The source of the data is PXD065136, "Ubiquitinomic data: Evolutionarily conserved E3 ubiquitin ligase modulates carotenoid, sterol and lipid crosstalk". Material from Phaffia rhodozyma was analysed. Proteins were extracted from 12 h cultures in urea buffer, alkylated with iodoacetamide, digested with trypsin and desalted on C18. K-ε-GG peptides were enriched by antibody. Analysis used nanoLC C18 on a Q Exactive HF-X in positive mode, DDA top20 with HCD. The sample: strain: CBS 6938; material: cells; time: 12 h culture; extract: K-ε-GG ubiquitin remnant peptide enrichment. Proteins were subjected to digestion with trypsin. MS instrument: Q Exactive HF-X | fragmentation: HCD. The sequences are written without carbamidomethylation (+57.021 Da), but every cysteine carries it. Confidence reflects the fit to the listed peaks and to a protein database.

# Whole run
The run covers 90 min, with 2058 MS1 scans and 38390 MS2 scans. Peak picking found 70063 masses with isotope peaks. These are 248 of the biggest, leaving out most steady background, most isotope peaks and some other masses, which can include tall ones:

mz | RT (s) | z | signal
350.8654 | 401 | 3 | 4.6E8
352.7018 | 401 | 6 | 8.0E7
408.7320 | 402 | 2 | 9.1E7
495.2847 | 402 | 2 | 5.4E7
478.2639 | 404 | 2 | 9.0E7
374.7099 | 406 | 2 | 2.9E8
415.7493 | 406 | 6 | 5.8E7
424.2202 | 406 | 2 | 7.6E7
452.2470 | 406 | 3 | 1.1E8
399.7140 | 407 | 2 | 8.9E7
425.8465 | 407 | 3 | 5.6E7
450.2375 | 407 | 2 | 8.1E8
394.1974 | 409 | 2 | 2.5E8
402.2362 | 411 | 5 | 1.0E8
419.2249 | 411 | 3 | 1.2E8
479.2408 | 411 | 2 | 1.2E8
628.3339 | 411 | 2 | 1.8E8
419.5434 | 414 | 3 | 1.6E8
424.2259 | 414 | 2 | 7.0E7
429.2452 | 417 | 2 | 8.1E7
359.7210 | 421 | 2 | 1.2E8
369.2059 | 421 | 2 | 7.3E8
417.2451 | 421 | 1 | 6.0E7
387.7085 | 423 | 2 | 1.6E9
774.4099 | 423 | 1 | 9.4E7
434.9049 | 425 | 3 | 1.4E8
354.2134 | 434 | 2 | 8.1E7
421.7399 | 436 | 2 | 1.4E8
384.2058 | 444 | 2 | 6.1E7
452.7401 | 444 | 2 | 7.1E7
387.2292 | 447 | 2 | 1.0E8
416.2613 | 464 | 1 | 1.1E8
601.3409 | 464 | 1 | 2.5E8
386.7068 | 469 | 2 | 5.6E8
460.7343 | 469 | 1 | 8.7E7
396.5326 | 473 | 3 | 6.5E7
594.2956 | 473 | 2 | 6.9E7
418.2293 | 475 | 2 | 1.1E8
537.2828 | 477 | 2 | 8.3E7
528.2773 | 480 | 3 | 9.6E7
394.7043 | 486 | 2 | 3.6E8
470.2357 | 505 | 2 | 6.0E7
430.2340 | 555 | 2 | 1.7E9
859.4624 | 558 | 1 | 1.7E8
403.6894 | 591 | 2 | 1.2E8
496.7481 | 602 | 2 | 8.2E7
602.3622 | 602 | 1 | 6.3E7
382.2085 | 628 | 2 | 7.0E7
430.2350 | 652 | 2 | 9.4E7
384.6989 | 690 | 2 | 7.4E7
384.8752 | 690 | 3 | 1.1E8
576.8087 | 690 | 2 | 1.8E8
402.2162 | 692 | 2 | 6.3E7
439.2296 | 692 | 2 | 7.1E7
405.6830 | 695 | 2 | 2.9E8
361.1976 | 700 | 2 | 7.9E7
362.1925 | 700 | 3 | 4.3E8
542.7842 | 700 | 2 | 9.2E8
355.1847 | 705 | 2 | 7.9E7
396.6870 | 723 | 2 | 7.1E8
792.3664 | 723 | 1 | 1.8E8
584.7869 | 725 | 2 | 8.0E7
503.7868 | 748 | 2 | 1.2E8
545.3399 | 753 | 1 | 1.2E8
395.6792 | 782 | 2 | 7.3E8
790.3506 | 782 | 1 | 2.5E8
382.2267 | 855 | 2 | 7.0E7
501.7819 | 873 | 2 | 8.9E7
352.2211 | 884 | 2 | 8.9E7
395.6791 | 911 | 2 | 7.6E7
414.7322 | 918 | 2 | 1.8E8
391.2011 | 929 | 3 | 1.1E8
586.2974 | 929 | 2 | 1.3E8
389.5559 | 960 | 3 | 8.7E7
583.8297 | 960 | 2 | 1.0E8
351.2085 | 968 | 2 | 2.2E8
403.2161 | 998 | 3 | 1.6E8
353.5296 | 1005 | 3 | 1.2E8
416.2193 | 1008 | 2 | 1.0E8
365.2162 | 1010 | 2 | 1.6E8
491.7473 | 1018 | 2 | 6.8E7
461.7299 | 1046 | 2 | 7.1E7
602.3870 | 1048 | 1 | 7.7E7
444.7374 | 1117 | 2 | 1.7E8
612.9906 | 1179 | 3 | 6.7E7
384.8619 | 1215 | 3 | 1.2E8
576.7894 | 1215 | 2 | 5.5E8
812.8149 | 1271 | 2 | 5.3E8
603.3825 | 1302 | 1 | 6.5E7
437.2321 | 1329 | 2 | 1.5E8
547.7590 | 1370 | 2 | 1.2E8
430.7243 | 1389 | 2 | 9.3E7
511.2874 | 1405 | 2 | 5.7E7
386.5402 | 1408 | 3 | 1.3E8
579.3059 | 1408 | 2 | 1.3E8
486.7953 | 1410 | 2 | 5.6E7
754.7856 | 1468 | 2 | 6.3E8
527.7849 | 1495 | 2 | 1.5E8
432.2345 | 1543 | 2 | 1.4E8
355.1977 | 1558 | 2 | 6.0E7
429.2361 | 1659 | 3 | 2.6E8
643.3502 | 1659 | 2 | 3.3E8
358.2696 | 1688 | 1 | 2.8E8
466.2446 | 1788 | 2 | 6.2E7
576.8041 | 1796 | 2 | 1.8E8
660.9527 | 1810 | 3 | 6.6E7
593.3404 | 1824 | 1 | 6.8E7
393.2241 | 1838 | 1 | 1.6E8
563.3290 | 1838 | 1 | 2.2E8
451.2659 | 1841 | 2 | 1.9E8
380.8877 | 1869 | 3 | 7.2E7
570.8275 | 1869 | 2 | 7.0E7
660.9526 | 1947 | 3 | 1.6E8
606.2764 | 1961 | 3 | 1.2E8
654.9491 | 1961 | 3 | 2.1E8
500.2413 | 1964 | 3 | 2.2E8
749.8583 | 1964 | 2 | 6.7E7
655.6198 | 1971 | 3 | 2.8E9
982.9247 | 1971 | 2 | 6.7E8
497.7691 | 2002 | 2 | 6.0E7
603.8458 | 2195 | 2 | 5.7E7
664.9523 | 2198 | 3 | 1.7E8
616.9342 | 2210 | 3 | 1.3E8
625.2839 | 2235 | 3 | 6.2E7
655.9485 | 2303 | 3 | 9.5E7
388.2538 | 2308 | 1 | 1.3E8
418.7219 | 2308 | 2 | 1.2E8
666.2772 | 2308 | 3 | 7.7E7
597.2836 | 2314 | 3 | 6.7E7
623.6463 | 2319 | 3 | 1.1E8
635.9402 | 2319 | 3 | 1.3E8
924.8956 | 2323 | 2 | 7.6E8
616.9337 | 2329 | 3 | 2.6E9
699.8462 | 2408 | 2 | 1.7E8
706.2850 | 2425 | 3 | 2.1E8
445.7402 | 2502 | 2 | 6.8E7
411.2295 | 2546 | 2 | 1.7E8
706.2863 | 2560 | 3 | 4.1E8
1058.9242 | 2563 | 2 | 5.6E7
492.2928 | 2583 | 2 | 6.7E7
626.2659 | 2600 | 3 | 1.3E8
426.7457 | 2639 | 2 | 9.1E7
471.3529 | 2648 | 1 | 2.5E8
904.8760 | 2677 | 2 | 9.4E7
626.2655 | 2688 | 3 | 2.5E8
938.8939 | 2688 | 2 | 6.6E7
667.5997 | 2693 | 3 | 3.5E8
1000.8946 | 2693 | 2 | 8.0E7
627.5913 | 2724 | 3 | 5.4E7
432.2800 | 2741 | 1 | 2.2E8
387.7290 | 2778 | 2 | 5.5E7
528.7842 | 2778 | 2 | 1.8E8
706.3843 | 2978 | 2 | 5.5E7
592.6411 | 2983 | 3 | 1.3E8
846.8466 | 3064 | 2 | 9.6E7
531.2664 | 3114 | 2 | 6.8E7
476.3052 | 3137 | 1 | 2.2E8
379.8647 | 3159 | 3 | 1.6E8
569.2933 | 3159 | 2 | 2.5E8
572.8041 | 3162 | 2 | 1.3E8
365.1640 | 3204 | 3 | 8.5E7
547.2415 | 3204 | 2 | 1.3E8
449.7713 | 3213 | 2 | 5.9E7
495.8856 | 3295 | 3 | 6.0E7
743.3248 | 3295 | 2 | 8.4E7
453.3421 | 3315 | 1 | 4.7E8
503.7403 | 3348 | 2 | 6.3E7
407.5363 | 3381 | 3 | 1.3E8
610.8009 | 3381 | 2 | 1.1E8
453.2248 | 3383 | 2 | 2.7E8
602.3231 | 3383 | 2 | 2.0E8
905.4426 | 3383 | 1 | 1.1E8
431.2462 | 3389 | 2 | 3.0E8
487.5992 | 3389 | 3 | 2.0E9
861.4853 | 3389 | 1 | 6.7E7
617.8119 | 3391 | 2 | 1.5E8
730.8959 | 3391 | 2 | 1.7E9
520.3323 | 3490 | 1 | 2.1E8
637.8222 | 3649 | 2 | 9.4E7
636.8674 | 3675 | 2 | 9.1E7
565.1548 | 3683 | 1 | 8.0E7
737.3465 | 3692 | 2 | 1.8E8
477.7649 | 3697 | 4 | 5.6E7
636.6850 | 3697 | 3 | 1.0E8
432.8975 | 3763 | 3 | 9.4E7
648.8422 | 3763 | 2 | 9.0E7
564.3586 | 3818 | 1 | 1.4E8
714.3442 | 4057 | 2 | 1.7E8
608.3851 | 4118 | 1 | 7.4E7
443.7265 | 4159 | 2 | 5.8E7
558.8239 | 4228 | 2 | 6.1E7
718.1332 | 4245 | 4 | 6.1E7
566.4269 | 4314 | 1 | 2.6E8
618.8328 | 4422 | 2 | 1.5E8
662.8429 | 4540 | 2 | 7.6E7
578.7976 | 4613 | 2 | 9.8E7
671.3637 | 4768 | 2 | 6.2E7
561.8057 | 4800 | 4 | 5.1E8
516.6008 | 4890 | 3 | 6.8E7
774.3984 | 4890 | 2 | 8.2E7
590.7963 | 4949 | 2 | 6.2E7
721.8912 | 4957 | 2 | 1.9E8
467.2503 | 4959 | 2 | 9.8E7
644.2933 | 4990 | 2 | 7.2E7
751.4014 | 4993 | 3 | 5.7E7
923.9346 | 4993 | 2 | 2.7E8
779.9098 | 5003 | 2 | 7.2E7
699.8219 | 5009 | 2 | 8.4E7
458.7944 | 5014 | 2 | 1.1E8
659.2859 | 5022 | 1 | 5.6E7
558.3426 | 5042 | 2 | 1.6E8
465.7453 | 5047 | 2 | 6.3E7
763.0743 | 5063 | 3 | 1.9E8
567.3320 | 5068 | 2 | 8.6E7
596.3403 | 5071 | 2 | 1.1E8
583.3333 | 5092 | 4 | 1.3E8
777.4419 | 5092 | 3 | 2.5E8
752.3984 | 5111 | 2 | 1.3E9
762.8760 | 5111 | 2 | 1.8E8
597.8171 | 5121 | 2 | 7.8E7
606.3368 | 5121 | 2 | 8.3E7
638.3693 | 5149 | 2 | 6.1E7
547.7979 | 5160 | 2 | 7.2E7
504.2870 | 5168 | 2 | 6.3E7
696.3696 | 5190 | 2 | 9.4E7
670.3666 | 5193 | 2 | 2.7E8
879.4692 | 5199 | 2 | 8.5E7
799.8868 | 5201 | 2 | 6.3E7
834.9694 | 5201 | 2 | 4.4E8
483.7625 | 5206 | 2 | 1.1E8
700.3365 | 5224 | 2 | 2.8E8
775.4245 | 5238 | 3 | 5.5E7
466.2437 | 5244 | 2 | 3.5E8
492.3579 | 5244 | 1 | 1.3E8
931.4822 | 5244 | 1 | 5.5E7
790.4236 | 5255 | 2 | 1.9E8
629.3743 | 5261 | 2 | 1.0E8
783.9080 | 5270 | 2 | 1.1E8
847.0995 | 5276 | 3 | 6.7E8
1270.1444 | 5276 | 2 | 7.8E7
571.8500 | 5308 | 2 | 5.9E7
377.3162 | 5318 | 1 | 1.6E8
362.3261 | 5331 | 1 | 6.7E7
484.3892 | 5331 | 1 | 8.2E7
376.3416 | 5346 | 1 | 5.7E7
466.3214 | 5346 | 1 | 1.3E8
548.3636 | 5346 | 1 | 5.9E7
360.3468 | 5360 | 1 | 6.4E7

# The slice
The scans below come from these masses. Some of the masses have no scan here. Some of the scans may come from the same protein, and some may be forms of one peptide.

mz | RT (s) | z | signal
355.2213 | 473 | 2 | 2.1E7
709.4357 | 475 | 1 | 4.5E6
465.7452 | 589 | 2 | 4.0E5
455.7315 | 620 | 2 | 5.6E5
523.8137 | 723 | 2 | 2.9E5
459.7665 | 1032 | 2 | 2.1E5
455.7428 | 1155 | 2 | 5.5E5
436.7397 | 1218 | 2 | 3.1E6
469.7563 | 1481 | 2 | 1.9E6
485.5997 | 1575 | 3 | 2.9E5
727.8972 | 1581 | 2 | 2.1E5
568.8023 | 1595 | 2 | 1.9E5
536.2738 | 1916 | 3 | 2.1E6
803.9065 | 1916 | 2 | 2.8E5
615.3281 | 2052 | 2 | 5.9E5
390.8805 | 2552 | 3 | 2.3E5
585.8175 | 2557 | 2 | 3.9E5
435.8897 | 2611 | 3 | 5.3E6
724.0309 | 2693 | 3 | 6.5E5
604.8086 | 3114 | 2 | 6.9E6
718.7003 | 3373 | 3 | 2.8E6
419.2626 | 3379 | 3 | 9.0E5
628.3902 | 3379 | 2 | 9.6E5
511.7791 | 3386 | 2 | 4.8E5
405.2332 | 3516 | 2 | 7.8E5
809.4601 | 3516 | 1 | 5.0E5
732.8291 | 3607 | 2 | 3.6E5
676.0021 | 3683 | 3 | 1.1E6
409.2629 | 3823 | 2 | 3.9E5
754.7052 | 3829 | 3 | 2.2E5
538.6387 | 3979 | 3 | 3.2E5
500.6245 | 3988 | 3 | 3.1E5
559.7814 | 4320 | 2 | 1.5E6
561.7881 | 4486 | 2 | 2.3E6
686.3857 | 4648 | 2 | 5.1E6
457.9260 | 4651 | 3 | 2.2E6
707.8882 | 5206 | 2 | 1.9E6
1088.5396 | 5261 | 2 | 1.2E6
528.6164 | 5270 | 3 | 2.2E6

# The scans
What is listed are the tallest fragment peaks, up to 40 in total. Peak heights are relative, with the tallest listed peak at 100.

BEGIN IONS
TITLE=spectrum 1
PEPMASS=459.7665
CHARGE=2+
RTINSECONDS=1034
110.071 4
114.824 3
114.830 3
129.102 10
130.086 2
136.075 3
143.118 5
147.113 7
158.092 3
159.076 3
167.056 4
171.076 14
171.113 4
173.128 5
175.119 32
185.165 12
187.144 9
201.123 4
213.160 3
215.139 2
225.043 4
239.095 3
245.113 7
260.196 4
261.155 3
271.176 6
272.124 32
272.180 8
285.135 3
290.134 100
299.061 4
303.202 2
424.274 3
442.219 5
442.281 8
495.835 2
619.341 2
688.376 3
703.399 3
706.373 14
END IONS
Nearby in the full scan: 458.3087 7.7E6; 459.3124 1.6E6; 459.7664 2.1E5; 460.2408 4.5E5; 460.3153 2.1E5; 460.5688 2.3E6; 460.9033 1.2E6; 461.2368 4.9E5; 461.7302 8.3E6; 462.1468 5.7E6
Assigned peaks: 129.102 is y(1)-H2O, 130.086 is y(1)-NH3, 147.113 is y(1), 185.165 is a(2), 213.160 is b(2), 303.202 is y(3), 619.341 is y(7), 706.373 is y(8)
ID: VISSASAGVK
Confidence: fairly high, 90%
Runners-up: -

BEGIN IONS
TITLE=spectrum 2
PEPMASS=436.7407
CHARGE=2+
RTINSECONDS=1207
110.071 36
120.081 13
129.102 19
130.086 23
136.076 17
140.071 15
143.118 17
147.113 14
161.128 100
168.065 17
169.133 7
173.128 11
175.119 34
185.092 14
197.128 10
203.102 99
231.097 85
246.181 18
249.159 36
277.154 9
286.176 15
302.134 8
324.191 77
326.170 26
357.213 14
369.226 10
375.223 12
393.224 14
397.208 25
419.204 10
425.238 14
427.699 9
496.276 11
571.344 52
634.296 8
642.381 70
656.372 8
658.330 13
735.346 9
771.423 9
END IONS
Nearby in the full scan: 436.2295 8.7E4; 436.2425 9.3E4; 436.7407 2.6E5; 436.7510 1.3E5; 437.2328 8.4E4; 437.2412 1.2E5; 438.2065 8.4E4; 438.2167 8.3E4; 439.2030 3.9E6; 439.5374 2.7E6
Assigned peaks: 129.102 is y(1)-H2O, 130.086 is y(1)-NH3, 147.113 is y(1), 169.133 is int. PV-CO, 197.128 is int. PV, 203.102 is a(2), 231.097 is b(2), 246.181 is y(2), 286.176 is y(5)++, 302.134 is b(3), 326.170 is int. PVE, 357.213 is y(3)-H2O, 375.223 is y(3), 397.208 is int. EAPV, 425.238 is int. PVEV, 571.344 is y(5), 642.381 is y(6), 771.423 is y(7)
ID: TEAPVEVK
Confidence: high, 99%
Runners-up: -

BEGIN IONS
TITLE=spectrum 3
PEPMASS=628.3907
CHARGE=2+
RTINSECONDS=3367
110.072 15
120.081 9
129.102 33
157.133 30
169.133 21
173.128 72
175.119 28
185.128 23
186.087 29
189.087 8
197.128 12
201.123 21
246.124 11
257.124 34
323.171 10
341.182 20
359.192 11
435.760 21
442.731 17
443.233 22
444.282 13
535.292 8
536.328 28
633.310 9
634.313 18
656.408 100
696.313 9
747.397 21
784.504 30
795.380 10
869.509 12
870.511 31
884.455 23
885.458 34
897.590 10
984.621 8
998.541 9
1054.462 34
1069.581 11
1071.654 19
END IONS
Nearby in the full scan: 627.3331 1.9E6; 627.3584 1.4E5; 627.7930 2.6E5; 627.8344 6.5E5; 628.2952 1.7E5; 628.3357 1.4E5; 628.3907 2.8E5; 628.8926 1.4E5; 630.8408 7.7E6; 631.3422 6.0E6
Assigned peaks: 157.133 is a(2), 175.119 is y(1), 185.128 is b(2), 341.182 is b(4)-H2O, 359.192 is b(4), 536.328 is y(10)++, 656.408 is y(6), 784.504 is y(7), 897.590 is y(8), 984.621 is y(9), 1071.654 is y(10)
ID: ALSSLKPALISR
Confidence: high, 99%
Runners-up: -

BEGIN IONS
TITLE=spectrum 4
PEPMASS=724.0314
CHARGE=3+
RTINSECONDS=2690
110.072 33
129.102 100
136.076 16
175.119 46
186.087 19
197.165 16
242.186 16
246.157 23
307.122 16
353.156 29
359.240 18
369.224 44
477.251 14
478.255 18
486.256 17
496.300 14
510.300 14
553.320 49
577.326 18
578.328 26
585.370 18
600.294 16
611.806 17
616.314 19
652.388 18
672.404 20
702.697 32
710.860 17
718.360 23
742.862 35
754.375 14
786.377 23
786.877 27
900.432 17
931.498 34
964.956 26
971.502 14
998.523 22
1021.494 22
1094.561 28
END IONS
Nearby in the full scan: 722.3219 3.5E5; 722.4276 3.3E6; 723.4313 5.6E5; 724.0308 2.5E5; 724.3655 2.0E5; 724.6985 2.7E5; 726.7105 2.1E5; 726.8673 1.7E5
Assigned peaks: 110.072 is imm. H, 175.119 is y(1), 242.186 is b(2), 353.156 is int. THN, 477.251 is b(9)-H2O++, 486.256 is b(4), 585.370 is y(5), 600.294 is y(10)++, 611.806 is b(11)++, 672.404 is y(6), 702.697 is parent-CH4SO+++, 710.860 is y(13)-CH4SO++, 718.360 is parent-NH3+++, 742.862 is y(13)++, 754.375 is y(14)-CH4SO++, 786.377 is y(14)++, 786.877 is y(14)++ M+1, 900.432 is y(16)++, 964.956 is y(17)++, 971.502 is b(9), 998.523 is y(9)-CH4SO, 1021.494 is y(18)++
ID: KLEDISPSTHNM[Oxidation]ESPIVTR
Confidence: high, 99%
Runners-up: -

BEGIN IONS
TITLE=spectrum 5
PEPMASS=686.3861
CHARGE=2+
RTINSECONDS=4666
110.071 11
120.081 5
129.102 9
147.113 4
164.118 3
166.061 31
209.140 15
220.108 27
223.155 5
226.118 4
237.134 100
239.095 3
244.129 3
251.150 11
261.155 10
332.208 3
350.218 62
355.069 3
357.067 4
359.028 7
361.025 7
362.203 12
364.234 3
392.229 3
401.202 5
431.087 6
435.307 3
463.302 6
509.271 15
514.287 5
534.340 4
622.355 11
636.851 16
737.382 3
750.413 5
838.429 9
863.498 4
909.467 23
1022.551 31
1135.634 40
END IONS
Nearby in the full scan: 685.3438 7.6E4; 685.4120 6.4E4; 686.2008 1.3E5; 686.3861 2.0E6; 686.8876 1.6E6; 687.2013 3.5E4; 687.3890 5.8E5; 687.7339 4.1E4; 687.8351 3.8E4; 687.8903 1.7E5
Assigned peaks: 110.071 is imm. H, 120.081 is imm. F, 129.102 is y(1)-H2O, 147.113 is y(1), 209.140 is a(2), 223.155 is int. HL-CO, 237.134 is b(2), 244.129 is y(2)-NH3, 251.150 is int. HL, 261.155 is y(2), 332.208 is b(3)-H2O, 350.218 is b(3), 362.203 is y(3), 364.234 is int. HLI, 401.202 is int. IATD, 435.307 is a(4), 463.302 is b(4), 509.271 is y(4), 534.340 is b(5), 622.355 is y(5), 636.851 is y(11)++, 737.382 is y(6), 750.413 is b(7), 838.429 is y(7), 863.498 is b(8), 909.467 is y(8), 1022.551 is y(9), 1135.634 is y(10)
ID: VHLIATDIFTNK
Confidence: high, 99%
Runners-up: -

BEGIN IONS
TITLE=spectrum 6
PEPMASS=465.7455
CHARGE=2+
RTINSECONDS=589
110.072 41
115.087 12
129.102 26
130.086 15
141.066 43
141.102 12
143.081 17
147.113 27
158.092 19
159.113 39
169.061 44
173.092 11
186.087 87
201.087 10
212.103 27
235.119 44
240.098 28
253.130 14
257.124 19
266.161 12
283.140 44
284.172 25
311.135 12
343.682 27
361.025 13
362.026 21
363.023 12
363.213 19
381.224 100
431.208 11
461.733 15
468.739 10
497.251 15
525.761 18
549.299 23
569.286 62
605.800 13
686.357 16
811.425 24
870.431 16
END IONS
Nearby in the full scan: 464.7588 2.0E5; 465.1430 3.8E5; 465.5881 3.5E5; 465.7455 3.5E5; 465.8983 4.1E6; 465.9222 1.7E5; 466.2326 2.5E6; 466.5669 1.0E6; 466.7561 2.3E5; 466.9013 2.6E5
Assigned peaks: 110.072 is imm. H, 158.092 is y(1)-NH3, 235.119 is b(4)++, 343.682 is y(6)++, 549.299 is y(5), 686.357 is y(6)
ID: IMHSSVTR
Confidence: low, 60%
Runners-up: -

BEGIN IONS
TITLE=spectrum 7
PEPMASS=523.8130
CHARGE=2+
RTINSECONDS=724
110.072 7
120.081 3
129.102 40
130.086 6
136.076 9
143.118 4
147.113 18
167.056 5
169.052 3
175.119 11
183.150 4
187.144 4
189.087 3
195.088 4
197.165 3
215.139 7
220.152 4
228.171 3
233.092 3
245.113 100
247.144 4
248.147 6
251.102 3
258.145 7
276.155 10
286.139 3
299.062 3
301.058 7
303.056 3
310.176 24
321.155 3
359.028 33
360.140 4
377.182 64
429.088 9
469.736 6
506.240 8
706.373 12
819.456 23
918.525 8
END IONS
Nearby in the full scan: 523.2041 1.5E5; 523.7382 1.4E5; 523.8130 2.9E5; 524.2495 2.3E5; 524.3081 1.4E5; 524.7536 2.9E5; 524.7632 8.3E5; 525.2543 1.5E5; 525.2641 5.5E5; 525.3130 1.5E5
Assigned peaks: 129.102 is y(1)-H2O, 130.086 is y(1)-NH3, 147.113 is y(1), 228.171 is b(2), 258.145 is y(6)-NH3++, 310.176 is y(7)++, 706.373 is y(8), 819.456 is y(9), 918.525 is y(10)
ID: KVISSASAGVK
Confidence: high, 99%
Runners-up: -

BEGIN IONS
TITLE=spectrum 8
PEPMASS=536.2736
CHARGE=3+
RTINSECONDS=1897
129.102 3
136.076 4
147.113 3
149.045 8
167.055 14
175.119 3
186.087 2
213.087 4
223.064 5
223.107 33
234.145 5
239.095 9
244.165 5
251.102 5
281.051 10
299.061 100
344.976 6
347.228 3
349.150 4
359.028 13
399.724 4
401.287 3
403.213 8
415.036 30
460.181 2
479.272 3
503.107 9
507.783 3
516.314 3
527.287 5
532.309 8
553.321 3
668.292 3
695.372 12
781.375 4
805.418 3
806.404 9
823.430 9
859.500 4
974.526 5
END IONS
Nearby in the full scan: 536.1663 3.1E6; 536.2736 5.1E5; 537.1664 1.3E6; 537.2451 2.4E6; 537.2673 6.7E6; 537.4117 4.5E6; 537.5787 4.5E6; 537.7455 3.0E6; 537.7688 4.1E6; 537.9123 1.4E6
Assigned peaks: 129.102 is y(1)-H2O, 147.113 is y(1), 234.145 is y(2), 668.292 is y(6), 781.375 is y(7)
ID: GRPCK[GG]IIDMSTSK
Confidence: fairly high, 90%
Runners-up: -
Probable second peptide in the scan: SYQYGQISK (2+, m/z 537.27): 251.102 is b(2), 347.228 is y(3), 532.309 is y(5), 695.372 is y(6), 823.430 is y(7)

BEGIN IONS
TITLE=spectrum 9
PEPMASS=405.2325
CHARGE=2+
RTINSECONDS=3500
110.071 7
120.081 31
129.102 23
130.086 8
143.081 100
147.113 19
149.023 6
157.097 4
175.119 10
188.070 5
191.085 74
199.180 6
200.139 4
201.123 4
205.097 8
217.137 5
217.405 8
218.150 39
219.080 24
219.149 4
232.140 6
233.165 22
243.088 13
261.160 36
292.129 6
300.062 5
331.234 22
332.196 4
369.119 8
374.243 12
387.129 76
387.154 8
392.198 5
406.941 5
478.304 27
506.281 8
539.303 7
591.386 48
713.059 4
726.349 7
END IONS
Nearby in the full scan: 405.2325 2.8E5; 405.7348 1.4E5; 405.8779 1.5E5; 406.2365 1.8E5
Assigned peaks: 120.081 is imm. F, 129.102 is y(1)-H2O, 130.086 is y(1)-NH3, 147.113 is y(1), 191.085 is a(2), 200.139 is y(2)-H2O, 201.123 is y(2)-NH3, 218.150 is y(2), 219.080 is b(2), 233.165 is int. IF-CO, 261.160 is int. IF, 331.234 is y(3), 332.196 is int. FIA, 374.243 is int. IFI, 392.198 is int. MIF, 478.304 is y(4), 591.386 is y(5)
ID: SMIFIAK
Confidence: high, 99%
Runners-up: -

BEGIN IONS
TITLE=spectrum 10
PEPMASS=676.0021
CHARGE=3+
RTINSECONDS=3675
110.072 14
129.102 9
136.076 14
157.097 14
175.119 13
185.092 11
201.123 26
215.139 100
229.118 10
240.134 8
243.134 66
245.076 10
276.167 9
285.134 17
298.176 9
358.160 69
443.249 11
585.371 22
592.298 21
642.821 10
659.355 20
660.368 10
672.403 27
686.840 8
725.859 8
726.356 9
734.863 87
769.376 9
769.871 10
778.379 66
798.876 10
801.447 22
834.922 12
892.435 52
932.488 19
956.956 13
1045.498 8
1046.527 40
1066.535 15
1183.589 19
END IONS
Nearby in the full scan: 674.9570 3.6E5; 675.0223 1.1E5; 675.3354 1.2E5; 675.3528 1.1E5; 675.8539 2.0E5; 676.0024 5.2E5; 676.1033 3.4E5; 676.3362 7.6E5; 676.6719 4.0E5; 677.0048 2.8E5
Relative to scan 4, this peptide measures about 144.09 Da lighter. Recurring here: scan 4's y(1), y(5) and y(6).
Assigned peaks: 110.072 is imm. H, 157.097 is int. SP-CO, 175.119 is y(1), 185.092 is int. SP, 201.123 is int. IS, 215.139 is a(2), 229.118 is int. DI, 243.134 is b(2), 245.076 is int. ED, 276.167 is y(2), 298.176 is int. ISP, 358.160 is b(3), 585.371 is y(5), 592.298 is y(10)++, 642.821 is y(11)++, 672.403 is y(6), 725.859 is y(13)-H2O++, 726.356 is y(13)-NH3++, 734.863 is y(13)++, 769.376 is y(14)-H2O++, 769.871 is y(14)-NH3++, 778.379 is y(14)++, 801.447 is y(7), 834.922 is y(15)++, 892.435 is y(16)++, 932.488 is y(8), 956.956 is y(17)++, 1046.527 is y(9), 1183.589 is y(10)
ID: LEDISPSTHNMESPIVTR
Confidence: high, 99%
Runners-up: -

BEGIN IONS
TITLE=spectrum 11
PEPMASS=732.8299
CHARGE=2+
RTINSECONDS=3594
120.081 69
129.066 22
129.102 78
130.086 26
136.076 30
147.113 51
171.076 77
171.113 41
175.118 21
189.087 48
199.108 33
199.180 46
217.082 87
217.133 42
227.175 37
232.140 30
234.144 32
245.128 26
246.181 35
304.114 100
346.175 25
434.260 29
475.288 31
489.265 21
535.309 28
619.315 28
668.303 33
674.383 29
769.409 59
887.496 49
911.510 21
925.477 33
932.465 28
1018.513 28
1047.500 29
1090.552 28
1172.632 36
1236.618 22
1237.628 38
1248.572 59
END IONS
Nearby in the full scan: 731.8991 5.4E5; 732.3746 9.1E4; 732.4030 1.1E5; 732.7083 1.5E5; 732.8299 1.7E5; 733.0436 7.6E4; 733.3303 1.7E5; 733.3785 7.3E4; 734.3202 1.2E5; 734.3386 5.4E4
Assigned peaks: 120.081 is imm. F, 129.102 is y(1)-H2O, 130.086 is y(1)-NH3, 136.076 is imm. Y, 147.113 is y(1), 189.087 is a(2), 217.082 is b(2), 234.144 is y(2), 434.260 is y(4), 535.309 is y(5), 769.409 is y(7), 932.465 is y(8), 1047.500 is y(9), 1248.572 is y(12)
ID: TDGGSDYSFTSLSK
Confidence: high, 99%
Runners-up: -

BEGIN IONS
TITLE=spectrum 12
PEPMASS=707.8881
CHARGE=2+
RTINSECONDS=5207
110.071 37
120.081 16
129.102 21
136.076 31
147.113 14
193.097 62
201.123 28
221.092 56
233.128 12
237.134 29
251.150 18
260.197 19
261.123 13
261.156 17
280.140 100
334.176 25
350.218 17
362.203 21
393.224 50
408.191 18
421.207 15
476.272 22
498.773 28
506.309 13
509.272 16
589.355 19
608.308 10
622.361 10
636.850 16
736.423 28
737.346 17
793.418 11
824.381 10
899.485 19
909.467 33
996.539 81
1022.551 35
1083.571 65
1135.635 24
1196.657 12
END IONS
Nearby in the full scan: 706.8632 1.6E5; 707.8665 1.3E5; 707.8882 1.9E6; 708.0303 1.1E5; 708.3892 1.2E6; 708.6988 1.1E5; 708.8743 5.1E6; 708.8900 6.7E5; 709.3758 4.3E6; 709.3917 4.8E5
Relative to scan 5, this peptide measures about 43.00 Da heavier. Recurring here: scan 5's y(2), y(3), y(4), y(5), y(8), y(9), y(10) and y(11)++. Moved by the same mass: scan 5's b(2) to 280.140, b(3) to 393.224, b(4) to 506.309, b(7) to 793.418.
Assigned peaks: 110.071 is imm. H, 120.081 is imm. F, 129.102 is y(1)-H2O, 147.113 is y(1), 261.156 is y(2), 280.140 is b(2), 362.203 is y(3), 393.224 is b(3), 506.309 is b(4), 509.272 is y(4), 622.361 is y(5), 636.850 is y(11)++, 793.418 is b(7), 909.467 is y(8), 1022.551 is y(9), 1135.635 is y(10)
ID: [Carbamyl]-VHLIATDIFTNK
Confidence: fairly high, 90%
Runners-up: -

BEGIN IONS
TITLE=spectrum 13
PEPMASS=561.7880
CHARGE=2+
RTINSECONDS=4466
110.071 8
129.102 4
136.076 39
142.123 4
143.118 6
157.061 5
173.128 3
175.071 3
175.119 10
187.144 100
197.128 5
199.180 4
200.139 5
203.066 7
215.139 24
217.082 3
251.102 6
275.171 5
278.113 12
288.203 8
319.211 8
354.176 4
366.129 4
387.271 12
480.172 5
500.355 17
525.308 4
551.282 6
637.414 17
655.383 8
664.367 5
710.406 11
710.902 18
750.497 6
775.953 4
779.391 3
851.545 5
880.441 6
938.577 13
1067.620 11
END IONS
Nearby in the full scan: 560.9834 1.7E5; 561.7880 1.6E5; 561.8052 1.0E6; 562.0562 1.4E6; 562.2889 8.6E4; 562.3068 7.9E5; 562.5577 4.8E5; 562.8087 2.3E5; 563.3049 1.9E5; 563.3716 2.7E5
Assigned peaks: 129.102 is y(1)-H2O, 215.139 is a(2), 275.171 is y(3), 551.282 is y(5), 664.367 is y(6), 779.391 is y(7), 880.441 is y(8)
ID: EITDLFEAGK
Confidence: fairly high, 90%
Runners-up: -

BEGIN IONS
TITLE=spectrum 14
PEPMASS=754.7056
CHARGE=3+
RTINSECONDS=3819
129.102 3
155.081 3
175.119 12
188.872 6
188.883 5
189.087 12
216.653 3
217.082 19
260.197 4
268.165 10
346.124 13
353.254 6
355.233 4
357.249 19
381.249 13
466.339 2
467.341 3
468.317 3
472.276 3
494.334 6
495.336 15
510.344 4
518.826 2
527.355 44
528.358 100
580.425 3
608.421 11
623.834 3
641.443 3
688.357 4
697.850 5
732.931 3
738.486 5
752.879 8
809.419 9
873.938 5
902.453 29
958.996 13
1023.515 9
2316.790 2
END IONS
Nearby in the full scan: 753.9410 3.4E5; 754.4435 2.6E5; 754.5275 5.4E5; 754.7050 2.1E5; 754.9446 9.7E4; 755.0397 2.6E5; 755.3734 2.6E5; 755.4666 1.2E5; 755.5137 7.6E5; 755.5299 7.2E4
Assigned peaks: 175.119 is y(1), 189.087 is a(2), 217.082 is b(2), 346.124 is b(3), 623.834 is y(9)++, 688.357 is y(10)++, 752.879 is y(11)++, 809.419 is y(12)++, 873.938 is y(13)++, 902.453 is y(14)++, 958.996 is y(15)++, 1023.515 is y(16)++
ID: SEELGELEEYGEK[GG]RPINR
Confidence: high, 99%
Runners-up: -

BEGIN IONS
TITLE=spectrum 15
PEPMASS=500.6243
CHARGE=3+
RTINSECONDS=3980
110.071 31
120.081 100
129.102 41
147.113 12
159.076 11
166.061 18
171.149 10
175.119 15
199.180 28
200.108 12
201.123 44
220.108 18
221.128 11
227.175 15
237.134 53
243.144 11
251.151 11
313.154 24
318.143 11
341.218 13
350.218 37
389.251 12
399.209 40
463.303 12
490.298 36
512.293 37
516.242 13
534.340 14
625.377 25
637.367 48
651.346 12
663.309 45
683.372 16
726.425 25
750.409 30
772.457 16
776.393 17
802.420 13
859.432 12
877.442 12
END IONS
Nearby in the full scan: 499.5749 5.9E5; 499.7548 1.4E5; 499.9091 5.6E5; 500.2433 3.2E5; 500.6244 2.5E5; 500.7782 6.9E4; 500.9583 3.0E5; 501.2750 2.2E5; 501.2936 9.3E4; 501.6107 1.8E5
Relative to scan 5, the neutral mass is about 128.09 Da heavier. Shared peaks include scan 5's b(2), b(3), b(4), b(5), b(7) and y(1). Shifted by that mass: that scan's y(2) to 389.251 (y(3) here), y(3) to 490.298 (y(4) here), y(4) to 637.367 (y(5) here).
Assigned peaks: 110.071 is imm. H, 120.081 is imm. F, 129.102 is y(1)-H2O, 147.113 is y(1), 199.180 is int. LI-CO, 227.175 is int. LI, 237.134 is b(2), 243.144 is int. NK, 251.151 is int. HL, 350.218 is b(3), 389.251 is y(3), 463.303 is b(4), 490.298 is y(4), 534.340 is b(5), 637.367 is y(5), 750.409 is b(7)
ID: VHLIATDIFTNKK
Confidence: high, 99%
Runners-up: -
Probable second peptide in the scan: TREEFLTLIHSR (3+, m/z 501.27): 175.119 is y(1), 399.209 is y(3), 512.293 is y(4), 516.242 is b(4), 625.377 is y(5), 663.309 is b(5), 726.425 is y(6), 776.393 is b(6), 877.442 is b(7)

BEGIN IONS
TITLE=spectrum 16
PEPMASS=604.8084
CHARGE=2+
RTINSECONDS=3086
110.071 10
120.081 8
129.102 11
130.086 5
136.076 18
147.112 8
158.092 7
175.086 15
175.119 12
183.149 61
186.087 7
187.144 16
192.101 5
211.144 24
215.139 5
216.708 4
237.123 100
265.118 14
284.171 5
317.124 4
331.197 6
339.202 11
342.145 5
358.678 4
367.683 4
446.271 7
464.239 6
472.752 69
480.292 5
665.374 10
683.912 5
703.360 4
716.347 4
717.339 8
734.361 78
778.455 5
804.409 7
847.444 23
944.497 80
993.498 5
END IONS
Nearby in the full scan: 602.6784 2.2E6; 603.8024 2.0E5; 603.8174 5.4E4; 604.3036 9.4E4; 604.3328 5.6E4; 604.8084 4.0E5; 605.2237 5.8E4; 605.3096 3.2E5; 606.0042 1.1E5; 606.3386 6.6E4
Assigned peaks: 136.076 is imm. Y, 158.092 is y(1)-NH3, 175.119 is y(1), 183.149 is int. PI-CO, 211.144 is int. PI, 237.123 is a(2), 265.118 is b(2), 339.202 is int. PIQ, 358.678 is y(6)-H2O++, 367.683 is y(6)++, 446.271 is y(4), 464.239 is y(8)-NH3++, 472.752 is y(8)++, 716.347 is y(6)-H2O, 717.339 is y(6)-NH3, 734.361 is y(6), 847.444 is y(7), 944.497 is y(8)
ID: TYPIQCSALR
Confidence: high, 99%
Runners-up: -

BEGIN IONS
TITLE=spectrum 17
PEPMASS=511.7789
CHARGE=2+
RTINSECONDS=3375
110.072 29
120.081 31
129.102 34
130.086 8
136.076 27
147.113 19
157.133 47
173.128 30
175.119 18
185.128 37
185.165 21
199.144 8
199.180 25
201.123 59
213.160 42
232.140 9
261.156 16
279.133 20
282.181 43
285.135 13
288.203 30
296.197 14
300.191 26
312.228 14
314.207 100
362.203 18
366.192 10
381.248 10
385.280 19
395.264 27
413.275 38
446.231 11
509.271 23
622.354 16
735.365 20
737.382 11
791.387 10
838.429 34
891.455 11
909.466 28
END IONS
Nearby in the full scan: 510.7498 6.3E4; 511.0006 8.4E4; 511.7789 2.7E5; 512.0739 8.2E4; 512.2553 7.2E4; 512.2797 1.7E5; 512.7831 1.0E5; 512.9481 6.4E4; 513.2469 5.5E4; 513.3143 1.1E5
Against scan 5, the neutral mass is about 349.21 Da lighter. Recurring here: that scan's y(1), y(2), y(3), y(4), y(5), y(6), y(7) and y(8). Shifted by that mass: that scan's b(5) to 185.128 (b(2) here).
Assigned peaks: 120.081 is imm. F, 129.102 is y(1)-H2O, 130.086 is y(1)-NH3, 147.113 is y(1), 157.133 is a(2), 185.128 is b(2), 261.156 is y(2), 362.203 is y(3), 446.231 is y(8)-H2O++, 509.271 is y(4), 622.354 is y(5), 737.382 is y(6), 838.429 is y(7), 891.455 is y(8)-H2O, 909.466 is y(8)
ID: IATDIFTNK
Confidence: high, 99%
Runners-up: -

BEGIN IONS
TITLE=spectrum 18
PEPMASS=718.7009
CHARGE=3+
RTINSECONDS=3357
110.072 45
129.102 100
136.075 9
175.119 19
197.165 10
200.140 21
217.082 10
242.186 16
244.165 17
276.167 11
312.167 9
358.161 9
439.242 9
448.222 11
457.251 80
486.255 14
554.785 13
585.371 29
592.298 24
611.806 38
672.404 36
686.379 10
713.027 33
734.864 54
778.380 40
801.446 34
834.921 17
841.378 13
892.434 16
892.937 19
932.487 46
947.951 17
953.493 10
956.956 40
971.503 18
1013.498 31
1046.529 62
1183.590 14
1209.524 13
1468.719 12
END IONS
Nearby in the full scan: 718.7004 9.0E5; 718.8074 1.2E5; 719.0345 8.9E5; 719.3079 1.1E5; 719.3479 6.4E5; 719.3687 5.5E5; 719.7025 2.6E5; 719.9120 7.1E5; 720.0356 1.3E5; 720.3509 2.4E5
Relative to scan 4, this peptide measures about 15.99 Da lighter. Recurring here: scan 4's b(2), b(4), b(9), b(11)++, y(1), y(5) and y(6). Shifted by that mass, divided by the ion's charge: that scan's y(10)++ to 592.298, y(13)++ to 734.864, y(14)++ to 778.380, y(16)++ to 892.434, y(17)++ to 956.956.
Assigned peaks: 110.072 is imm. H, 175.119 is y(1), 217.082 is int. ES, 242.186 is b(2), 276.167 is y(2), 358.161 is int. LED, 486.255 is b(4), 554.785 is b(10)++, 585.371 is y(5), 592.298 is y(10)++, 611.806 is b(11)++, 672.404 is y(6), 713.027 is parent-NH3+++, 734.864 is y(13)++, 778.380 is y(14)++, 801.446 is y(7), 834.921 is y(15)++, 892.434 is y(16)++, 892.937 is y(16)++ M+1, 932.487 is y(8), 947.951 is y(17)-H2O++, 953.493 is b(9)-H2O, 956.956 is y(17)++, 971.503 is b(9), 1013.498 is y(18)++, 1046.529 is y(9), 1183.590 is y(10), 1468.719 is y(13)
ID: KLEDISPSTHNMESPIVTR
Confidence: high, 99%
Runners-up: -

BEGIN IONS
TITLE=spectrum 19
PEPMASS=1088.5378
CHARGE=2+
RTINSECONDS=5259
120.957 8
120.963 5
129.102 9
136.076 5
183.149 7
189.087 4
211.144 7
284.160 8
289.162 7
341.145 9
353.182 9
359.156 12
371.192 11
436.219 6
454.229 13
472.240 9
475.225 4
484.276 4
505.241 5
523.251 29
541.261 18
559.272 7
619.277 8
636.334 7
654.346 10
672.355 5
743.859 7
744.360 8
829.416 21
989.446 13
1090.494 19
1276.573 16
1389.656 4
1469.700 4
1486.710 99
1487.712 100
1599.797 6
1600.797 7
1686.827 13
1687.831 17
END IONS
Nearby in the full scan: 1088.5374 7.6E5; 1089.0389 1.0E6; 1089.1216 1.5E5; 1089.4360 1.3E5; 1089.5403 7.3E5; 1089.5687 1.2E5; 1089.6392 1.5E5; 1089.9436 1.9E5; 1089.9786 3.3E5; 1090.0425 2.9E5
Assigned peaks: 183.149 is int. LP-CO, 189.087 is b(2), 211.144 is int. LP, 289.162 is y(3), 359.156 is b(4)-H2O, 472.240 is b(5)-H2O, 475.225 is y(5), 541.261 is int. PLGSGE, 559.272 is b(6)-H2O, 619.277 is y(7), 672.355 is b(7)-H2O, 743.859 is y(14)++, 744.360 is y(14)++ M+1, 829.416 is y(9), 989.446 is y(10), 1090.494 is y(11), 1276.573 is y(12), 1389.656 is y(13), 1486.710 is y(14), 1487.712 is y(14) M+1, 1599.797 is y(15), 1600.797 is y(15) M+1, 1686.827 is y(16), 1687.831 is y(16) M+1
ID: TSTSISLPLWTCPLGSGEGGR
Confidence: high, 99%
Runners-up: -

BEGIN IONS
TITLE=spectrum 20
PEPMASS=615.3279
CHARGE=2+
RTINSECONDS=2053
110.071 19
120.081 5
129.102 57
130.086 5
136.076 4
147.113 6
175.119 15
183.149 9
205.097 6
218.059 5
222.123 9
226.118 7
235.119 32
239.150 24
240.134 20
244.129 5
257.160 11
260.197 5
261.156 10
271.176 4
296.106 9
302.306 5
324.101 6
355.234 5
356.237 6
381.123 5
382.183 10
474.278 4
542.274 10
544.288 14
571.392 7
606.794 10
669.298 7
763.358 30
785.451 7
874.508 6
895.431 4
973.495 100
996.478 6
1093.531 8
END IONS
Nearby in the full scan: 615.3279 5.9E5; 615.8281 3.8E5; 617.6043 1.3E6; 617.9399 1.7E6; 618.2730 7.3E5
Assigned peaks: 175.119 is y(1), 226.118 is int. QP, 239.150 is b(2)-H2O, 240.134 is b(2)-NH3, 257.160 is b(2), 382.183 is y(6)++, 542.274 is y(9)-H2O++, 763.358 is y(6), 973.495 is y(8)
ID: KQPIPVCMTR
Confidence: fairly high, 90%
Runners-up: -

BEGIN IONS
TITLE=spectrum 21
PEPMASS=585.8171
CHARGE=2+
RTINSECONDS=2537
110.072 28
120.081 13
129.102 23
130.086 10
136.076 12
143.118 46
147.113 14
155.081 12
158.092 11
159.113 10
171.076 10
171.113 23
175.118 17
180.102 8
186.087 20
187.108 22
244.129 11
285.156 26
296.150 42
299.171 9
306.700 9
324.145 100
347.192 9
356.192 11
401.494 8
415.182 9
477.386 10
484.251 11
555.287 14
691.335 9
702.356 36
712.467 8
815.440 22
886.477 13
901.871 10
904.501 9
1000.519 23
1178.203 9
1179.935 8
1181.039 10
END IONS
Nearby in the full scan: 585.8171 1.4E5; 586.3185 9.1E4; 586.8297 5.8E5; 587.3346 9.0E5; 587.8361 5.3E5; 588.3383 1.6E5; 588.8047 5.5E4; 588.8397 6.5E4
Assigned peaks: 110.072 is imm. H, 120.081 is imm. F, 129.102 is y(1)-H2O, 130.086 is y(1)-NH3, 143.118 is a(2), 147.113 is y(1), 158.092 is int. NA-CO, 171.113 is b(2), 186.087 is int. NA, 285.156 is b(3), 299.171 is int. NAL, 347.192 is y(3), 356.192 is b(4), 484.251 is y(4), 555.287 is y(5), 702.356 is y(6), 815.440 is y(7), 886.477 is y(8), 1000.519 is y(9)
ID: AVNALFAHAEK
Confidence: high, 99%
Runners-up: -

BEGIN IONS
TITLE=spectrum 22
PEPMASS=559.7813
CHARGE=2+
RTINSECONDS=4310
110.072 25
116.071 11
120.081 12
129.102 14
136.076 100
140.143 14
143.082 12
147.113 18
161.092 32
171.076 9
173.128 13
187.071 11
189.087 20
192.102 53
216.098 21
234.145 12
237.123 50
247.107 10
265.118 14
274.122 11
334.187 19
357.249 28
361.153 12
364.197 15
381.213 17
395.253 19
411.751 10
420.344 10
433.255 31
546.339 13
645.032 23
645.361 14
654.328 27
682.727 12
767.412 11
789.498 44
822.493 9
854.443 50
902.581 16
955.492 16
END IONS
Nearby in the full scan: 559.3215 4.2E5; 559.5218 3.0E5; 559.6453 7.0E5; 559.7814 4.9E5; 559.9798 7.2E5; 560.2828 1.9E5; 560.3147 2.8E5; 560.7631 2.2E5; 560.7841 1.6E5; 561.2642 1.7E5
Assigned peaks: 120.081 is imm. F, 129.102 is y(1)-H2O, 136.076 is imm. Y, 147.113 is y(1), 234.145 is y(2), 237.123 is a(2), 247.107 is b(2)-H2O, 265.118 is b(2), 361.153 is int. SIC, 381.213 is y(3), 654.328 is y(5), 767.412 is y(6), 854.443 is y(7), 955.492 is y(8)
ID: YTSICLFSK
Confidence: high, 99%
Runners-up: -

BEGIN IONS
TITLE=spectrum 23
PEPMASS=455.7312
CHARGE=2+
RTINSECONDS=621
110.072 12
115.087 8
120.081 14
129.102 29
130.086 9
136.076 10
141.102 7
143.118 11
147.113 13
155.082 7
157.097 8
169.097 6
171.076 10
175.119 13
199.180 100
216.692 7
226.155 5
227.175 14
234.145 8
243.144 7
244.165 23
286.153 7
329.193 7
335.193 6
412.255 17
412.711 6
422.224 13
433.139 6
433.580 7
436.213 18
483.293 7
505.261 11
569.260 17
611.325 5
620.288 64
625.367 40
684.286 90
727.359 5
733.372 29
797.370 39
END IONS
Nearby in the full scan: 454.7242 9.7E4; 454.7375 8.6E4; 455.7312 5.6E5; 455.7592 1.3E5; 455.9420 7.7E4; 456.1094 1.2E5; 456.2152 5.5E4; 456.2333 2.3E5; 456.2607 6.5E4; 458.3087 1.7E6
Assigned peaks: 129.102 is y(1)-H2O, 130.086 is y(1)-NH3, 147.113 is y(1), 199.180 is a(2), 227.175 is b(2), 234.145 is y(2), 335.193 is y(3), 422.224 is y(4), 505.261 is y(5)-CH4SO, 569.260 is y(5), 620.288 is y(6)-CH4SO, 684.286 is y(6), 733.372 is y(7)-CH4SO, 797.370 is y(7)
ID: IIDM[Oxidation]STSK
Confidence: high, 99%
Runners-up: -

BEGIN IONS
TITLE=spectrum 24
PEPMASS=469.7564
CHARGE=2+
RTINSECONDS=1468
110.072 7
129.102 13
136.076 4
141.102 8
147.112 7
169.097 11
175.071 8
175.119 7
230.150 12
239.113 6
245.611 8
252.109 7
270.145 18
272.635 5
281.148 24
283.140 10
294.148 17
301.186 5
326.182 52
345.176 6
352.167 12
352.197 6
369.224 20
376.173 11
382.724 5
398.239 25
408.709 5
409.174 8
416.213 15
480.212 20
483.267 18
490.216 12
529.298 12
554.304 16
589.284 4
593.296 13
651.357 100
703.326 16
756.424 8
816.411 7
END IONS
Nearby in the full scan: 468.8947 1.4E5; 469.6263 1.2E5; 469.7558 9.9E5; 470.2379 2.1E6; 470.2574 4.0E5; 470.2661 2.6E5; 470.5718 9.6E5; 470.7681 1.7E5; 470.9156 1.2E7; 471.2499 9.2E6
Assigned peaks: 141.102 is int. PA-CO, 169.097 is int. PA, 175.071 is b(2), 175.119 is y(1), 270.145 is b(3)-H2O, 283.140 is int. PAN, 326.182 is y(6)++, 352.197 is y(3)-NH3, 369.224 is y(3), 382.724 is y(7)++, 483.267 is y(4), 554.304 is y(5), 651.357 is y(6)
ID: SSLPANPPR
Confidence: high, 99%
Runners-up: -
Probable second peptide in the scan: THHNVGGLLADM[Oxidation]K (3+, m/z 470.24): 147.112 is y(1), 239.113 is b(2), 294.148 is y(2), 376.173 is b(3), 409.174 is y(3), 480.212 is y(4), 490.216 is b(4), 589.284 is b(5), 593.296 is y(5), 703.326 is b(7), 816.411 is b(8)

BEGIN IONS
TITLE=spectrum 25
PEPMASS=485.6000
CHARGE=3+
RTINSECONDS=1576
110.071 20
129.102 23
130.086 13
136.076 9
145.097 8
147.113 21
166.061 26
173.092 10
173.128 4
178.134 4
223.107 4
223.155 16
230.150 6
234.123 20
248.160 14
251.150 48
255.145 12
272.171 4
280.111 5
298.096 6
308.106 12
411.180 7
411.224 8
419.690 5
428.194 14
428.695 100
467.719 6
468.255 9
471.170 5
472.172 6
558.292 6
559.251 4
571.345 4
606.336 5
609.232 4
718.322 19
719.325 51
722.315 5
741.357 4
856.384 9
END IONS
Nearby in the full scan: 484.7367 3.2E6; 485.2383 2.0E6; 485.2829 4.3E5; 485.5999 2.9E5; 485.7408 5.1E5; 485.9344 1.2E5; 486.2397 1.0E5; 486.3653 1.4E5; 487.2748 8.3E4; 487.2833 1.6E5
Assigned peaks: 129.102 is y(1)-H2O, 130.086 is y(1)-NH3, 145.097 is a(2), 147.113 is y(1), 173.092 is b(2), 571.345 is y(5), 606.336 is y(10)++
ID: TAAPK[GG]TEAPVEVK
Confidence: fairly high, 90%
Runners-up: -
Probable second peptide in the scan: LHCFYTK (2+, m/z 484.74): 248.160 is y(2), 251.150 is b(2), 411.180 is b(3), 411.224 is y(3), 558.292 is y(4), 718.322 is y(5)

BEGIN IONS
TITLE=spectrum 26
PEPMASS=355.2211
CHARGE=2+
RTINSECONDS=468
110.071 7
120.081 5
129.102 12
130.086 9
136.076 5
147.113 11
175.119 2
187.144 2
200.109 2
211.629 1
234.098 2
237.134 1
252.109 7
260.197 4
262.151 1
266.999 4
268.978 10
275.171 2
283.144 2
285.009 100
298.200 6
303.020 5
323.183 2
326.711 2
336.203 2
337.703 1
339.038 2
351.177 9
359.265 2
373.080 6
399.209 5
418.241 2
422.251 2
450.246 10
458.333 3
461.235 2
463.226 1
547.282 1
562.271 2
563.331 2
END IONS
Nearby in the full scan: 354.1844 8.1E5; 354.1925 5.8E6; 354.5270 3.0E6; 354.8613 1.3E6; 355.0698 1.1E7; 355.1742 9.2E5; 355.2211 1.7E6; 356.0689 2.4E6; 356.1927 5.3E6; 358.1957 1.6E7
Assigned peaks: 110.071 is imm. H, 129.102 is y(1)-H2O, 130.086 is y(1)-NH3, 147.113 is y(1), 234.098 is b(3)-H2O, 252.109 is b(3), 260.197 is y(2), 298.200 is y(5)++, 323.183 is a(4), 326.711 is y(6)++, 336.203 is int. HVV, 351.177 is b(4), 359.265 is y(3), 422.251 is a(5), 450.246 is b(5), 458.333 is y(4), 563.331 is b(6)
ID: GGHVVIK
Confidence: high, 99%
Runners-up: -

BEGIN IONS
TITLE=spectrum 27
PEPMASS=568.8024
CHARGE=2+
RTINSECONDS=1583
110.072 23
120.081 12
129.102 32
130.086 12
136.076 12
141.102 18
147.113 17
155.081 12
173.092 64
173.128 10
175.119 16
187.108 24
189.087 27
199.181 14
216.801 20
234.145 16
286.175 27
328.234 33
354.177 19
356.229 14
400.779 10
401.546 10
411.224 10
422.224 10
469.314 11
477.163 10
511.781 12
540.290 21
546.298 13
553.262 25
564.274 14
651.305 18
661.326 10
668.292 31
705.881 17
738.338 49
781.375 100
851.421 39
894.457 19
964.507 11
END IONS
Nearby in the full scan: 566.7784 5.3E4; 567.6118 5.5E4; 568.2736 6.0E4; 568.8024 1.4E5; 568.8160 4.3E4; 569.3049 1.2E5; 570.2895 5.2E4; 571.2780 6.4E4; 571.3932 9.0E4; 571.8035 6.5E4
Relative to scan 8, this peptide measures about 470.21 Da lighter. Shared peaks include that scan's y(1), y(2), y(6) and y(7).
Assigned peaks: 129.102 is y(1)-H2O, 130.086 is y(1)-NH3, 147.113 is y(1), 234.145 is y(2), 328.234 is a(2), 356.229 is b(2), 422.224 is y(4), 469.314 is b(3), 553.262 is y(5), 668.292 is y(6), 781.375 is y(7), 894.457 is y(8)
ID: K[GG]IIDMSTSK
Confidence: high, 99%
Runners-up: -

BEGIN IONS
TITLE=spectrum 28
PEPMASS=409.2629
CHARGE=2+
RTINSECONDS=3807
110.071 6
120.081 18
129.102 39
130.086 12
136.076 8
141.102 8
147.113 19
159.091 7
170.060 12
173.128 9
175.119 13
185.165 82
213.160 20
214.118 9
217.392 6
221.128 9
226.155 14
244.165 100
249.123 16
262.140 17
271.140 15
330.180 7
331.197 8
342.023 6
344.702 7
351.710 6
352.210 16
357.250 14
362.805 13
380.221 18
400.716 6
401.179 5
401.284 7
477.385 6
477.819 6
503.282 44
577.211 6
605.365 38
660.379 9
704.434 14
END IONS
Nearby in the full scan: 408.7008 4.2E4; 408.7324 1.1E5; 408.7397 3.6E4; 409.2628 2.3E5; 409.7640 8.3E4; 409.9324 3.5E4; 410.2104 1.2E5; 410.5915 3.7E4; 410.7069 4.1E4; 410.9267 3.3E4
Assigned peaks: 120.081 is imm. F, 129.102 is y(1)-H2O, 130.086 is y(1)-NH3, 147.113 is y(1), 185.165 is a(2), 213.160 is b(2), 221.128 is int. TF-CO, 226.155 is y(2)-H2O, 244.165 is y(2), 249.123 is int. TF, 357.250 is y(3), 605.365 is y(5), 704.434 is y(6)
ID: IVTFLPK
Confidence: fairly high, 90%
Runners-up: -

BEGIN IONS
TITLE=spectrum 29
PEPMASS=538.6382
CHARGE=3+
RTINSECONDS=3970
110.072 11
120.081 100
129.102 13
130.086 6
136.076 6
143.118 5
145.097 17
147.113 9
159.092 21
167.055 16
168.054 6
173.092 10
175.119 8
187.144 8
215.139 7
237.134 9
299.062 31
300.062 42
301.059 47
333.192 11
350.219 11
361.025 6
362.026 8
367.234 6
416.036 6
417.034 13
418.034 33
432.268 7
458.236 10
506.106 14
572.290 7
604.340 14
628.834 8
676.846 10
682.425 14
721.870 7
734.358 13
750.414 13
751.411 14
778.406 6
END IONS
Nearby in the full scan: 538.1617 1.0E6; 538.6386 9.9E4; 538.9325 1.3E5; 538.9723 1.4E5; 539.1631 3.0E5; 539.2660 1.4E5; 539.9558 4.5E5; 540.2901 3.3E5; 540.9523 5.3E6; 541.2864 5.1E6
Compared with scan 15, this peptide measures about 114.04 Da heavier. Recurring here: scan 15's b(2), b(3), b(7) and y(1). Shifted by that mass: scan 15's y(4) to 604.340, y(5) to 751.411.
Assigned peaks: 110.072 is imm. H, 120.081 is imm. F, 129.102 is y(1)-H2O, 130.086 is y(1)-NH3, 147.113 is y(1), 237.134 is b(2), 350.219 is b(3), 458.236 is int. TNK[GG], 604.340 is y(4), 750.414 is b(7), 751.411 is y(5)
ID: VHLIATDIFTNK[GG]K
Confidence: high, 99%
Runners-up: -

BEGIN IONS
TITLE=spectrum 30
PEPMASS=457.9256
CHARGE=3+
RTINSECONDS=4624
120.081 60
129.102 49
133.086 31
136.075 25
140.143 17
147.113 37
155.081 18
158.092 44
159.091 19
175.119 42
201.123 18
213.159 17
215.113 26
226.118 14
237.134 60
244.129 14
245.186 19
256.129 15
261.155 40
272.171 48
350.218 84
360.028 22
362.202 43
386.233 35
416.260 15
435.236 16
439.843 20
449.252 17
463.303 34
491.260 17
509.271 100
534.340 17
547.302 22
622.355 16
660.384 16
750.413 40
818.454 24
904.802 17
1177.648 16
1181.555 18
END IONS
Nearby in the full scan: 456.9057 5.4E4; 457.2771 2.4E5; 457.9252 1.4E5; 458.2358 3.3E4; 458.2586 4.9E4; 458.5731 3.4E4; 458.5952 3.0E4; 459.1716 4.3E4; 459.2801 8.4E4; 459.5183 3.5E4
The same neutral mass as scan 5, at another charge. Recurring here: scan 5's b(4), b(5), b(7), y(1), y(2), y(3), y(4) and y(5).
Assigned peaks: 120.081 is imm. F, 129.102 is y(1)-H2O, 147.113 is y(1), 237.134 is b(2), 244.129 is y(2)-NH3, 261.155 is y(2), 350.218 is b(3), 362.202 is y(3), 463.303 is b(4), 491.260 is y(4)-H2O, 509.271 is y(4), 534.340 is b(5), 547.302 is b(10)-H2O++, 622.355 is y(5), 750.413 is b(7)
ID: VHLIATDIFTNK
Confidence: high, 99%
Runners-up: -

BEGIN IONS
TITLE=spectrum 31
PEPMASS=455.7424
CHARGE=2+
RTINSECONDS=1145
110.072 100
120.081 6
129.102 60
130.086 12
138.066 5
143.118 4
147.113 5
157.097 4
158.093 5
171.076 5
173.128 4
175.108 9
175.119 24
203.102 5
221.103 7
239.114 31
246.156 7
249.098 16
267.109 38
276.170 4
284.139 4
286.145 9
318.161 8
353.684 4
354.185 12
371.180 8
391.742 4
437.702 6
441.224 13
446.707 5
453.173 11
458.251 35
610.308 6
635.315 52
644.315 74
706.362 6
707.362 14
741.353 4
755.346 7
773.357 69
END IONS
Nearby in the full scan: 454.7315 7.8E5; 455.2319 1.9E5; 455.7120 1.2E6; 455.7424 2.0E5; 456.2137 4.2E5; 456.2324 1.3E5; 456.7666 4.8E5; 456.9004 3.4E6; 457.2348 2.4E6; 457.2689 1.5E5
Assigned peaks: 120.081 is imm. F, 158.093 is y(1)-NH3, 175.119 is y(1), 246.156 is y(2), 276.170 is b(2), 318.161 is y(5)++, 635.315 is y(5)
ID: FKPYEAR
Confidence: very low, 35%
Runners-up: -
Probable second peptide in the scan: HEGEPWR (2+, m/z 455.71): 267.109 is b(2), 453.173 is b(4), 458.251 is y(3), 644.315 is y(5), 773.357 is y(6)

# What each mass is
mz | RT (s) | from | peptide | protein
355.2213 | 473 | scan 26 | GGHVVIK | Eukaryotic translation initiation factor 5A (A0A0F7SQT9)
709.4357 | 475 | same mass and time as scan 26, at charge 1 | GGHVVIK | Eukaryotic translation initiation factor 5A (A0A0F7SQT9)
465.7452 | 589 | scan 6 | IMHSSVTR (uncertain) | FACT complex subunit POB3 (A0A0F7SLV7), if the peptide is right
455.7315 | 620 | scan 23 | IIDM[Oxidation]STSK | Eukaryotic translation initiation factor 5A (A0A0F7SQT9)
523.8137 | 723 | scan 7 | KVISSASAGVK | Ribosomal protein l1 (A0A0F7SL31)
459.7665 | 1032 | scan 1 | VISSASAGVK | Ribosomal protein l1 (A0A0F7SL31)
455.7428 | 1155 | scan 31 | FKPYEAR (only a guess) | Ribosomal protein l1 (A0A0F7SL31), if the peptide is right
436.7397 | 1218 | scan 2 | TEAPVEVK | Ribosomal protein l1 (A0A0F7SL31)
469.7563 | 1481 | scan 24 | SSLPANPPR | Ribosomal protein l1 (A0A0F7SL31)
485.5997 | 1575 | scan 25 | TAAPK[GG]TEAPVEVK | Ribosomal protein l1 (A0A0F7SL31)
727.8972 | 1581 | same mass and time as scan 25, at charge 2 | TAAPK[GG]TEAPVEVK | Ribosomal protein l1 (A0A0F7SL31)
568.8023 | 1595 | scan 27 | K[GG]IIDMSTSK | Eukaryotic translation initiation factor 5A (A0A0F7SQT9)
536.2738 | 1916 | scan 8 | GRPCK[GG]IIDMSTSK | Eukaryotic translation initiation factor 5A (A0A0F7SQT9)
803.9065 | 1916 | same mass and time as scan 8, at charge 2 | GRPCK[GG]IIDMSTSK | Eukaryotic translation initiation factor 5A (A0A0F7SQT9)
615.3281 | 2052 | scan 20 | KQPIPVCMTR | Ribosomal protein l1 (A0A0F7SL31)
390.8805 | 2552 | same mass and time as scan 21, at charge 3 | AVNALFAHAEK | Ribosomal protein l1 (A0A0F7SL31)
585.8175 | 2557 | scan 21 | AVNALFAHAEK | Ribosomal protein l1 (A0A0F7SL31)
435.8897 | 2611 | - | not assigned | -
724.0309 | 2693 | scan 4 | KLEDISPSTHNM[Oxidation]ESPIVTR | Eukaryotic translation initiation factor 5A (A0A0F7SQT9)
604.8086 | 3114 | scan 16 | TYPIQCSALR | Eukaryotic translation initiation factor 5A (A0A0F7SQT9)
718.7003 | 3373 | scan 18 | KLEDISPSTHNMESPIVTR | Eukaryotic translation initiation factor 5A (A0A0F7SQT9)
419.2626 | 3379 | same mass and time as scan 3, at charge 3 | ALSSLKPALISR | Ribosomal protein l1 (A0A0F7SL31)
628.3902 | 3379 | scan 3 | ALSSLKPALISR | Ribosomal protein l1 (A0A0F7SL31)
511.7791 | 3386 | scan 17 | IATDIFTNK | Eukaryotic translation initiation factor 5A (A0A0F7SQT9)
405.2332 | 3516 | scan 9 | SMIFIAK | FACT complex subunit POB3 (A0A0F7SLV7)
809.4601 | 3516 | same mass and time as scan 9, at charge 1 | SMIFIAK | FACT complex subunit POB3 (A0A0F7SLV7)
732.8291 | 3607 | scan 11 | TDGGSDYSFTSLSK | FACT complex subunit POB3 (A0A0F7SLV7)
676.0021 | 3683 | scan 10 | LEDISPSTHNMESPIVTR | Eukaryotic translation initiation factor 5A (A0A0F7SQT9)
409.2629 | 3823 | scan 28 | IVTFLPK | Ribosomal protein l1 (A0A0F7SL31)
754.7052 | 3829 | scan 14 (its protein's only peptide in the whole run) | SEELGELEEYGEK[GG]RPINR | Xanthine uracil permease (A0A0F7SNW9) (rests on one peptide)
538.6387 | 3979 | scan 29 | VHLIATDIFTNK[GG]K | Eukaryotic translation initiation factor 5A (A0A0F7SQT9)
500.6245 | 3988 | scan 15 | VHLIATDIFTNKK | Eukaryotic translation initiation factor 5A (A0A0F7SQT9)
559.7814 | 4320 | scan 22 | YTSICLFSK | Ribosomal protein l1 (A0A0F7SL31)
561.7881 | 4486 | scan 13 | EITDLFEAGK | Eukaryotic translation initiation factor 5A (A0A0F7SQT9)
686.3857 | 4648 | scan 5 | VHLIATDIFTNK | Eukaryotic translation initiation factor 5A (A0A0F7SQT9)
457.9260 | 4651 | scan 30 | VHLIATDIFTNK | Eukaryotic translation initiation factor 5A (A0A0F7SQT9)
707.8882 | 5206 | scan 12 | [Carbamyl]-VHLIATDIFTNK | Eukaryotic translation initiation factor 5A (A0A0F7SQT9)
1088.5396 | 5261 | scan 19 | TSTSISLPLWTCPLGSGEGGR | Ribosomal protein l1 (A0A0F7SL31)
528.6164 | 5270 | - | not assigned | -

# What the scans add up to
- Scans 1, 2, 3, 7, 19, 20, 21, 22, 24, 25 and 28: 11 peptides of Ribosomal protein l1 (A0A0F7SL31, Phaffia rhodozyma). These scans cover residues 2-22, 39-49, 97-105, 158-164, 175-184, 259-279, 351-363 and 389-399 of its 416 residues. Scan 31 may belong here too.
- Scans 4, 5, 8, 10, 12, 13, 15, 16, 17, 18, 23, 26, 27, 29 and 30: 11 peptides of Eukaryotic translation initiation factor 5A (A0A0F7SQT9, Phaffia rhodozyma). These scans cover residues 20-29, 31-50, 59-89 and 125-134 of its 159 residues.
- Scans 9 and 11: 2 peptides of FACT complex subunit POB3 (A0A0F7SLV7, Phaffia rhodozyma). These scans cover residues 380-386 and 424-437 of its 583 residues. Scan 6 may belong here too.